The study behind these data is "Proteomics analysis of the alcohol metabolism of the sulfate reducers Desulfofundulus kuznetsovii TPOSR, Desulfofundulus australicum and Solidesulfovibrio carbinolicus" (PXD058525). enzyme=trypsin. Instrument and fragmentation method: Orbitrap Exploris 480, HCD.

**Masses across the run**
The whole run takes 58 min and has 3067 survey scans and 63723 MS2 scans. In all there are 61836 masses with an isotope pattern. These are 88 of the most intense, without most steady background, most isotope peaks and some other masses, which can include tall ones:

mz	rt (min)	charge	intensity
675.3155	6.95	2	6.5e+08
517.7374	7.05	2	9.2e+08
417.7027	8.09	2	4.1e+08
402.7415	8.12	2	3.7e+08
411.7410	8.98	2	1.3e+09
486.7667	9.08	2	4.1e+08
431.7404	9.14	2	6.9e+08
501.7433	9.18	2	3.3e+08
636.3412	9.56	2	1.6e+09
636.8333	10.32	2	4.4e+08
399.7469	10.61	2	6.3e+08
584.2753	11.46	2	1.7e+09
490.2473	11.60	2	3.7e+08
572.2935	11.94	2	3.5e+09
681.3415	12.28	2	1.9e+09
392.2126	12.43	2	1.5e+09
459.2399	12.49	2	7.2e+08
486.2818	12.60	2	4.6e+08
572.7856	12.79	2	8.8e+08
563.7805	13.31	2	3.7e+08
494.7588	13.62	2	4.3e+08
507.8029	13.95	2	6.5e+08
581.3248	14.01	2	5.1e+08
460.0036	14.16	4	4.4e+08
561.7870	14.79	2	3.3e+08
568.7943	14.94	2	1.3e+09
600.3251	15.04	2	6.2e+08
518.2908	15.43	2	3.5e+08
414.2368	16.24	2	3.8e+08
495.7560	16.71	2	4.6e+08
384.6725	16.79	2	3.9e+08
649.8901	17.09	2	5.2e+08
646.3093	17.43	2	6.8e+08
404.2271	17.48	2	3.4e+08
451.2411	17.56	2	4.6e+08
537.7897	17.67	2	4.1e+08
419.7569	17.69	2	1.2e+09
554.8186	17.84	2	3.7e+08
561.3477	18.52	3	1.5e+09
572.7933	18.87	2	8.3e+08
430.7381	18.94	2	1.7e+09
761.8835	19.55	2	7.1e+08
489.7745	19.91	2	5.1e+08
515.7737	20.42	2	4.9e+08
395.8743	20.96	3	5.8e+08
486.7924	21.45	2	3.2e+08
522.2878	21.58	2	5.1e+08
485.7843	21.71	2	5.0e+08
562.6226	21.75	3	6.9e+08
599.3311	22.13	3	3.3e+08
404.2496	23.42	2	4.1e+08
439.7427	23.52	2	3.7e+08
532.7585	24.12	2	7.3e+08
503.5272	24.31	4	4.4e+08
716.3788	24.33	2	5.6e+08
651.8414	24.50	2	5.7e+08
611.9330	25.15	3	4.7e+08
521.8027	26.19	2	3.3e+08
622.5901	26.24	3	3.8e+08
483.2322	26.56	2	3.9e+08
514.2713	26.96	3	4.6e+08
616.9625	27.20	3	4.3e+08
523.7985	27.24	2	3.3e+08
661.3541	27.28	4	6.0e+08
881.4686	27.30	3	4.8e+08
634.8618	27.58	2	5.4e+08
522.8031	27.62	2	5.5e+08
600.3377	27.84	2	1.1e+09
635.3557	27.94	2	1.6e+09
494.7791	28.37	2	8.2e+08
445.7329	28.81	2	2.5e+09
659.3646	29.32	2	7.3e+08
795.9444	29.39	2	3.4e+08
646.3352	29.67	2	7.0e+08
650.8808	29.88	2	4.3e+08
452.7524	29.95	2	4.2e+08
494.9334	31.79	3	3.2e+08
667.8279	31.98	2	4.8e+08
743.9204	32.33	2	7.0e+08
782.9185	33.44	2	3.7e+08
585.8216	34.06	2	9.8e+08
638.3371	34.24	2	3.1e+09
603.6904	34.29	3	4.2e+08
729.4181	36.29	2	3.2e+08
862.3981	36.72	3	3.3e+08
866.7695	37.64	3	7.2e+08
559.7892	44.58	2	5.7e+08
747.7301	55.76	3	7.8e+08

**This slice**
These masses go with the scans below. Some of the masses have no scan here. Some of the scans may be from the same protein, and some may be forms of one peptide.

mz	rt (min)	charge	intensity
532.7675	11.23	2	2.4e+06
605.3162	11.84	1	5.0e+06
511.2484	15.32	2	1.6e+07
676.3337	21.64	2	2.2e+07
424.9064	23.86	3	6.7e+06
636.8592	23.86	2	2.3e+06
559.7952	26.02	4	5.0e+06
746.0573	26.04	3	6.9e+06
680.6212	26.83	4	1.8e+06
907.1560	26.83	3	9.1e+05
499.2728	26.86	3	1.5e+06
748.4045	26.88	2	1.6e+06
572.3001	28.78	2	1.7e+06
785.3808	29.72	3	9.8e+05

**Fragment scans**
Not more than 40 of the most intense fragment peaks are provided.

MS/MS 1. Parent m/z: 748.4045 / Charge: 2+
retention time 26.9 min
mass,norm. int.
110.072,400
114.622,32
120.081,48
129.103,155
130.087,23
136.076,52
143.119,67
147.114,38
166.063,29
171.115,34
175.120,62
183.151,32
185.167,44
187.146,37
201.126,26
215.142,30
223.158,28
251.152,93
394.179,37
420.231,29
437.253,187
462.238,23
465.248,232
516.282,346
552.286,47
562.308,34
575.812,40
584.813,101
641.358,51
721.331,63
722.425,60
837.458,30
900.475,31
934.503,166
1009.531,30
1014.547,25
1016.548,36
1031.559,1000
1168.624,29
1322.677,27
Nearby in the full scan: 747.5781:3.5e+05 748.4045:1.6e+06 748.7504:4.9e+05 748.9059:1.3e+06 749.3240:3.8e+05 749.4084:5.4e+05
Proposed peptide: VDIHPPDAYTVIR, very high
From: Uncharacterized protein (C3Y92_16120, A0A4P6HN55, Solidesulfovibrio carbinolicus)
Marked peaks: 175.120: y1; 722.425: y6; 837.458: y7; 934.503: y8; 1031.559: y9; 516.282: y9 2+; 1168.624: y10; 584.813: y10 2+; 641.358: y11 2+; 465.248: b4; 562.308: b5; 575.812: y10-H2O 2+; 437.253: a4; 201.126: int TV; 223.158: int IH-CO; 251.152: int IH; 110.072: immonium H; 136.076: immonium Y

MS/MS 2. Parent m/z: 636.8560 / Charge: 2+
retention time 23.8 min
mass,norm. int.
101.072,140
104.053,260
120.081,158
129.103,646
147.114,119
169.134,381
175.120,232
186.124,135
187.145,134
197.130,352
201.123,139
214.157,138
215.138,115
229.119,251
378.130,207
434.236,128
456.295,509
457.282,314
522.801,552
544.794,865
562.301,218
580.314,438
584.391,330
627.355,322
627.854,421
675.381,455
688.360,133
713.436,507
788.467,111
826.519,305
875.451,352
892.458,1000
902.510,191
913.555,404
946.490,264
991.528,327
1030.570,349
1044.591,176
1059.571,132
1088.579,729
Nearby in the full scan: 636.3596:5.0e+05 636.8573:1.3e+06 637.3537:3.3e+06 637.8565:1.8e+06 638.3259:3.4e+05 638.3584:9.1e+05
Proposed peptide: LDMSLEKPLAR, very high
From: Uncharacterized protein (C3Y92_16120, A0A4P6HN55, Solidesulfovibrio carbinolicus)
Marked peaks: 175.120: y1; 456.295: y4; 584.391: y5; 713.436: y6; 826.519: y7; 913.555: y8; 457.282: y8 2+; 1044.591: y9; 522.801: y9 2+; 580.314: y10 2+; 229.119: b2; 201.123: a2; 627.854: precursor-H2O 2+; 104.053: immonium M

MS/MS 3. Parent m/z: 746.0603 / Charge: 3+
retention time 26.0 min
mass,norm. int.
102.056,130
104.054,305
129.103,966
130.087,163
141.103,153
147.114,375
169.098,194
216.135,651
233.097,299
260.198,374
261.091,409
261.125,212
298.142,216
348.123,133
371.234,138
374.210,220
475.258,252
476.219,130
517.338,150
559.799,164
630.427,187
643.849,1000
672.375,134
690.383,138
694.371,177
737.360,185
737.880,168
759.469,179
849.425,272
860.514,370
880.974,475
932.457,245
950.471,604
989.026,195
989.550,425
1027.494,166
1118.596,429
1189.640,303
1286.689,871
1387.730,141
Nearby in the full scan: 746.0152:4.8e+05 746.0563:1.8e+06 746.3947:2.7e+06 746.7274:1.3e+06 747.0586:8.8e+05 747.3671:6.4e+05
Proposed peptide: MESKPYLTPAEETELKEIK, very high
From: DUF465 domain-containing protein (C3Y92_10465, A0A4P6HLP8, Solidesulfovibrio carbinolicus)
Marked peaks: 147.114: y1; 260.198: y2; 517.338: y4; 630.427: y5; 759.469: y6; 860.514: y7; 989.550: y8; 1118.596: y9; 559.799: y9 2+; 1189.640: y10; 1286.689: y11; 643.849: y11 2+; 1387.730: y12; 694.371: y12 2+; 880.974: y15 2+; 261.091: b2; 348.123: b3; 476.219: b4; 849.425: b7; 950.471: b8; 129.103: y1-H2O; 130.087: y1-NH3; 371.234: y3-H2O; 932.457: b8-H2O; 233.097: a2; 141.103: int PA-CO; 169.098: int PA; 216.135: int SK; 261.125: int PY; 298.142: int PAE; 374.210: int PYL; 475.258: int PYLT; 102.056: immonium E; 104.054: immonium M

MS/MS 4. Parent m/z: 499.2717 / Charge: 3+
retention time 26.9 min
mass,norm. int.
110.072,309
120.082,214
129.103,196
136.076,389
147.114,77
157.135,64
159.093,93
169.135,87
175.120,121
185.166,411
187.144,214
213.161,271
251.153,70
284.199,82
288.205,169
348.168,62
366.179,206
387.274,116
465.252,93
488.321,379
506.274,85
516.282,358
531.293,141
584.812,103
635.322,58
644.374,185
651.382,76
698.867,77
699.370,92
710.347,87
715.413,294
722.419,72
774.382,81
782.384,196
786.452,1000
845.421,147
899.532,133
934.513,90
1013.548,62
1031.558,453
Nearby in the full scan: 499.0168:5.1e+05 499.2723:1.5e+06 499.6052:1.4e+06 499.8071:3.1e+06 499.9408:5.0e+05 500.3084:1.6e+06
Same neutral mass as scan 1, in a different charge state and at about the same time. The peaks in common include scan 1's b4, y1, y6, y8, y9, y9 2+ and y10 2+.
Proposed peptide: VDIHPPDAYTVIR, very high
From: Uncharacterized protein (C3Y92_16120, A0A4P6HN55, Solidesulfovibrio carbinolicus)
Marked peaks: 175.120: y1; 288.205: y2; 387.274: y3; 488.321: y4; 651.382: y5; 722.419: y6; 934.513: y8; 1031.558: y9; 516.282: y9 2+; 584.812: y10 2+; 698.867: y12 2+; 465.252: b4; 774.382: b7; 845.421: b8; 1013.548: y9-H2O; 251.153: int IH; 366.179: int DIH; 110.072: immonium H; 136.076: immonium Y; 699.370: y12 2+ M+1
Probably mixed in: VLAALNEIR (2+), giving 213.161: b2; 284.199: b3; 531.293: y4; 644.374: y5; 715.413: y6; 786.452: y7; 899.532: y8

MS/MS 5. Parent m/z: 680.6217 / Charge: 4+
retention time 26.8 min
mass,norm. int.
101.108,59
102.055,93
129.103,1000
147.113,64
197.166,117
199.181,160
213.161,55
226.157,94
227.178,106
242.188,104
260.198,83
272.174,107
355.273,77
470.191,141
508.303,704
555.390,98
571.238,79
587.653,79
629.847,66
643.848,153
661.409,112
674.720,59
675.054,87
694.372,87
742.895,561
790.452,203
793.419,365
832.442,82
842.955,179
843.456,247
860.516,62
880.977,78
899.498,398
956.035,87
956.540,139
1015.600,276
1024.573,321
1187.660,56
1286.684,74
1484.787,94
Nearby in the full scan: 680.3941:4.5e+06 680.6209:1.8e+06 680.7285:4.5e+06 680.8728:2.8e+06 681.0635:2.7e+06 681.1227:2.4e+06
Compared with scan 3, the neutral mass is about 483.30 Da heavier. Shared peaks include scan 3's y1, y2, y7, y11, y11 2+, y12 2+ and y15 2+.
Proposed peptide: ILEKMESKPYLTPAEETELKEIK, high
From: DUF465 domain-containing protein (C3Y92_10465, A0A4P6HLP8, Solidesulfovibrio carbinolicus)
Marked peaks: 147.113: y1; 260.198: y2; 860.516: y7; 1286.684: y11; 643.848: y11 2+; 694.372: y12 2+; 832.442: y14 2+; 880.977: y15 2+; 587.653: y15 3+; 227.178: b2; 129.103: y1-H2O; 199.181: a2; 101.108: immonium K; 102.055: immonium E
Probably mixed in: KIIVTPEAGDPKEYLIPR (3+), giving 242.188: b2; 272.174: y2; 355.273: b3; 555.390: b5; 661.409: y5; 790.452: y6; 1015.600: y8; 1024.573: b10; 1484.787: y13

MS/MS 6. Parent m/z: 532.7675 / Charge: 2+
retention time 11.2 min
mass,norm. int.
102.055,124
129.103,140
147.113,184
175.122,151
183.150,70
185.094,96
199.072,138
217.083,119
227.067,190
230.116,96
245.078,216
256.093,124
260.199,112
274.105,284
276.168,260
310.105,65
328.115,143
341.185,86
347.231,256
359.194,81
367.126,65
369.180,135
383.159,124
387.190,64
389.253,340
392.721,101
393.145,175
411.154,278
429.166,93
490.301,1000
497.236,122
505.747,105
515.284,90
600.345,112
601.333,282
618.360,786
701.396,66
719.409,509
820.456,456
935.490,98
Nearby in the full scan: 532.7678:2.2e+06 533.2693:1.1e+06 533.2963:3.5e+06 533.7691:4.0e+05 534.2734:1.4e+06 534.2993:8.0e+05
Proposed peptide: EDTTQTLTR, very high
From: Uncharacterized protein (C3Y92_16120, A0A4P6HN55, Solidesulfovibrio carbinolicus)
Marked peaks: 175.122: y1; 276.168: y2; 389.253: y3; 490.301: y4; 618.360: y5; 719.409: y6; 820.456: y7; 935.490: y8; 245.078: b2; 600.345: y5-H2O; 601.333: y5-NH3; 701.396: y6-H2O; 227.067: b2-H2O; 328.115: b3-H2O; 429.166: b4-H2O; 102.055: a1; 217.083: a2; 230.116: int TQ

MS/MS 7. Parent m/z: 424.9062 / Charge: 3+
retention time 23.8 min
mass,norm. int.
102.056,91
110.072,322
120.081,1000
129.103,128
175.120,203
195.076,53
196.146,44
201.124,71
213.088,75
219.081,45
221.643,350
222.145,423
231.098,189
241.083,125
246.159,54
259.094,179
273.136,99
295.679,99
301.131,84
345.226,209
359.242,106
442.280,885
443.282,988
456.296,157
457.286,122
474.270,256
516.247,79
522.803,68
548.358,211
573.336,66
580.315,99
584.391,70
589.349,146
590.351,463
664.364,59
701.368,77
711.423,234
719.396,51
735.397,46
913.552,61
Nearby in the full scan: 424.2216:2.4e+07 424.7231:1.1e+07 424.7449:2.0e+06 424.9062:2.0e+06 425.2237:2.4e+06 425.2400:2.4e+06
Same neutral mass as scan 2, at another charge and at about the same time. Recurring here: that scan's y1, y4, y5, y8, y9 2+ and y10 2+.
Proposed peptide: LDMSLEKPLAR, high
From: Uncharacterized protein (C3Y92_16120, A0A4P6HN55, Solidesulfovibrio carbinolicus)
Marked peaks: 175.120: y1; 246.159: y2; 359.242: y3; 456.296: y4; 584.391: y5; 913.552: y8; 522.803: y9 2+; 580.315: y10 2+; 201.124: a2; 102.056: immonium E

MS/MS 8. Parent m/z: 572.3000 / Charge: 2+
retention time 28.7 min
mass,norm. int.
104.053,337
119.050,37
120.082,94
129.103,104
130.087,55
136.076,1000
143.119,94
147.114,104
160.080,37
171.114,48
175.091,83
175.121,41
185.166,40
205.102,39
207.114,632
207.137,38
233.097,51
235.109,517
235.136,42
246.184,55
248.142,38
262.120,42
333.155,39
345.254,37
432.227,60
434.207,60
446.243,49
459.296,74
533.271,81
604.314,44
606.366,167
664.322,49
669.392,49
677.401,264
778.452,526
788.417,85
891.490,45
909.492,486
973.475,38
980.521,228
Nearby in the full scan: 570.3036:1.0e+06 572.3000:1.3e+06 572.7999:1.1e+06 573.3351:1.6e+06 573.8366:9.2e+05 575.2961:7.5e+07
Proposed peptide: YAMTAFNVVK, very high
From: Uncharacterized protein (C3Y92_16120, A0A4P6HN55, Solidesulfovibrio carbinolicus)
Marked peaks: 147.114: y1; 246.184: y2; 345.254: y3; 459.296: y4; 606.366: y5; 677.401: y6; 778.452: y7; 909.492: y8; 980.521: y9; 235.109: b2; 129.103: y1-H2O; 130.087: y1-NH3; 891.490: y8-H2O; 446.243: y8-H2O 2+; 207.114: a2; 205.102: int MT-CO; 233.097: int MT; 262.120: int FN; 432.227: int AFNV; 434.207: int TAFN; 104.053: immonium M; 120.082: immonium F; 136.076: immonium Y

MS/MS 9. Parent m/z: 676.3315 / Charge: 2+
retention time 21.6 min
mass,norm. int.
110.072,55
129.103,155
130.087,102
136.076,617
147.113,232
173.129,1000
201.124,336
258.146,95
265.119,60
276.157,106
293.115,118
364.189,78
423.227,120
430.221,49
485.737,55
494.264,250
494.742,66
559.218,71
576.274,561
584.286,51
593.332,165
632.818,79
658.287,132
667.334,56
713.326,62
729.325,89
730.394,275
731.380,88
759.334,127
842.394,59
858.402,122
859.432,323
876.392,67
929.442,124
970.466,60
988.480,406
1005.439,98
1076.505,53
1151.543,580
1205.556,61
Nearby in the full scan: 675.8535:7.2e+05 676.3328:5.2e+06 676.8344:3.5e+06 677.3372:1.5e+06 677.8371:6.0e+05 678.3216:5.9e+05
Proposed peptide: SLYEEHVAFEK, very high
From: DUF465 domain-containing protein (C3Y92_10465, A0A4P6HLP8, Solidesulfovibrio carbinolicus)
Marked peaks: 147.113: y1; 276.157: y2; 423.227: y3; 494.264: y4; 593.332: y5; 730.394: y6; 859.432: y7; 430.221: y7 2+; 988.480: y8; 494.742: y8 2+; 1151.543: y9; 576.274: y9 2+; 632.818: y10 2+; 201.124: b2; 364.189: b3; 759.334: b6; 858.402: b7; 929.442: b8; 1076.505: b9; 1205.556: b10; 129.103: y1-H2O; 130.087: y1-NH3; 258.146: y2-H2O; 970.466: y8-H2O; 485.737: y8-H2O 2+; 173.129: a2; 667.334: precursor-H2O 2+; 265.119: int YE-CO; 293.115: int YE; 559.218: int YEEH; 110.072: immonium H; 136.076: immonium Y

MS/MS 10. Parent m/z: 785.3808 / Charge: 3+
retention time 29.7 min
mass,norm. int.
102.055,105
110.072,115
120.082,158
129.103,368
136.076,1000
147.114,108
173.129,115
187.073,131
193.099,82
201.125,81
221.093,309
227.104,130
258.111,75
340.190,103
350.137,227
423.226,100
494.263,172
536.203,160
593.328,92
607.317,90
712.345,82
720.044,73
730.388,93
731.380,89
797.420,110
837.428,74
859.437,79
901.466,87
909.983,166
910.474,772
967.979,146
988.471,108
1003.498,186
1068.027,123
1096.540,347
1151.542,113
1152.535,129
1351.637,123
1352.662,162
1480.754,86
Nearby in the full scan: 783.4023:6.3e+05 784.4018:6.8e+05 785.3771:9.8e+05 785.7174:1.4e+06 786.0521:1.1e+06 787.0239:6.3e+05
Relative to scan 9, the neutral mass is about 1002.47 Da heavier. The peaks in common include that scan's y1, y3, y4, y5, y6, y7, y8 and y9.
Proposed peptide: YGEADPELKSLYEEHVAFEK, very high
From: DUF465 domain-containing protein (C3Y92_10465, A0A4P6HLP8, Solidesulfovibrio carbinolicus)
Marked peaks: 147.114: y1; 423.226: y3; 494.263: y4; 593.328: y5; 730.388: y6; 859.437: y7; 988.471: y8; 1151.542: y9; 909.983: y15 2+; 221.093: b2; 350.137: b3; 536.203: b5; 129.103: y1-H2O; 731.380: y12-H2O 2+; 901.466: y15-NH3 2+; 193.099: a2; 173.129: int SL-CO; 187.073: int GE; 201.125: int SL; 227.104: int PE; 258.111: int GEA; 340.190: int PEL; 102.055: immonium E; 110.072: immonium H; 120.082: immonium F; 136.076: immonium Y; 1152.535: y9 M+1

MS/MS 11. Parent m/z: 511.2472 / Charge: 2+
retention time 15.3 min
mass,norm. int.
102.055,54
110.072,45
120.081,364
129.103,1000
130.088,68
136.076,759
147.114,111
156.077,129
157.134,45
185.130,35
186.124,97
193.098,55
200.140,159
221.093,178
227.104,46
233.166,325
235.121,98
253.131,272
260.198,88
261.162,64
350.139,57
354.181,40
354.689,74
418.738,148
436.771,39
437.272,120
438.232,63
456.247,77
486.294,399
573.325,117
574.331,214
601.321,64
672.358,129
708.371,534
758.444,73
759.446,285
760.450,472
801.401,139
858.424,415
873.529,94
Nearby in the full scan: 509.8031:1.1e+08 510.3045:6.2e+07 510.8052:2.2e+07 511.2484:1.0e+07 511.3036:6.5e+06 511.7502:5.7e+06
Compared with scan 10, the neutral mass is about 1332.64 Da lighter. Recurring here: scan 10's b2, b3 and y1.
Proposed peptide: YGEADPELK, very high
From: DUF465 domain-containing protein (C3Y92_10465, A0A4P6HLP8, Solidesulfovibrio carbinolicus)
Marked peaks: 147.114: y1; 260.198: y2; 486.294: y4; 601.321: y5; 672.358: y6; 801.401: y7; 858.424: y8; 221.093: b2; 350.139: b3; 129.103: y1-H2O; 130.088: y1-NH3; 193.098: a2; 102.055: immonium E; 136.076: immonium Y

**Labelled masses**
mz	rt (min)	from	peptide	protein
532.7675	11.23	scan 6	EDTTQTLTR	Uncharacterized protein (A0A4P6HN55)
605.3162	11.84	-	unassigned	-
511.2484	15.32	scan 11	YGEADPELK	DUF465 domain-containing protein (A0A4P6HLP8)
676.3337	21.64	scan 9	SLYEEHVAFEK	DUF465 domain-containing protein (A0A4P6HLP8)
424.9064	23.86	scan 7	LDMSLEKPLAR	Uncharacterized protein (A0A4P6HN55)
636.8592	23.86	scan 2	LDMSLEKPLAR	Uncharacterized protein (A0A4P6HN55)
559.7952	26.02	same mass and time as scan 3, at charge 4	MESKPYLTPAEETELKEIK	DUF465 domain-containing protein (A0A4P6HLP8)
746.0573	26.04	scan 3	MESKPYLTPAEETELKEIK	DUF465 domain-containing protein (A0A4P6HLP8)
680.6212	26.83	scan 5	ILEKMESKPYLTPAEETELKEIK	DUF465 domain-containing protein (A0A4P6HLP8)
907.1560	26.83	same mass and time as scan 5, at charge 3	ILEKMESKPYLTPAEETELKEIK	DUF465 domain-containing protein (A0A4P6HLP8)
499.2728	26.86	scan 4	VDIHPPDAYTVIR	Uncharacterized protein (A0A4P6HN55)
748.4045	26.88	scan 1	VDIHPPDAYTVIR	Uncharacterized protein (A0A4P6HN55)
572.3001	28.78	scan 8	YAMTAFNVVK	Uncharacterized protein (A0A4P6HN55)
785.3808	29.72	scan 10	YGEADPELKSLYEEHVAFEK	DUF465 domain-containing protein (A0A4P6HLP8)

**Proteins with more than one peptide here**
- Scans 1, 2, 4, 6, 7 and 8: 4 peptides of Uncharacterized protein (C3Y92_16120, A0A4P6HN55, Solidesulfovibrio carbinolicus). These scans cover residues 30-38, 74-83, 91-101 and 149-161 of its 184 residues.
- Scans 3, 5, 9, 10 and 11: 5 peptides of DUF465 domain-containing protein (C3Y92_10465, A0A4P6HLP8, Solidesulfovibrio carbinolicus). These scans cover residues 12-54 of its 77 residues.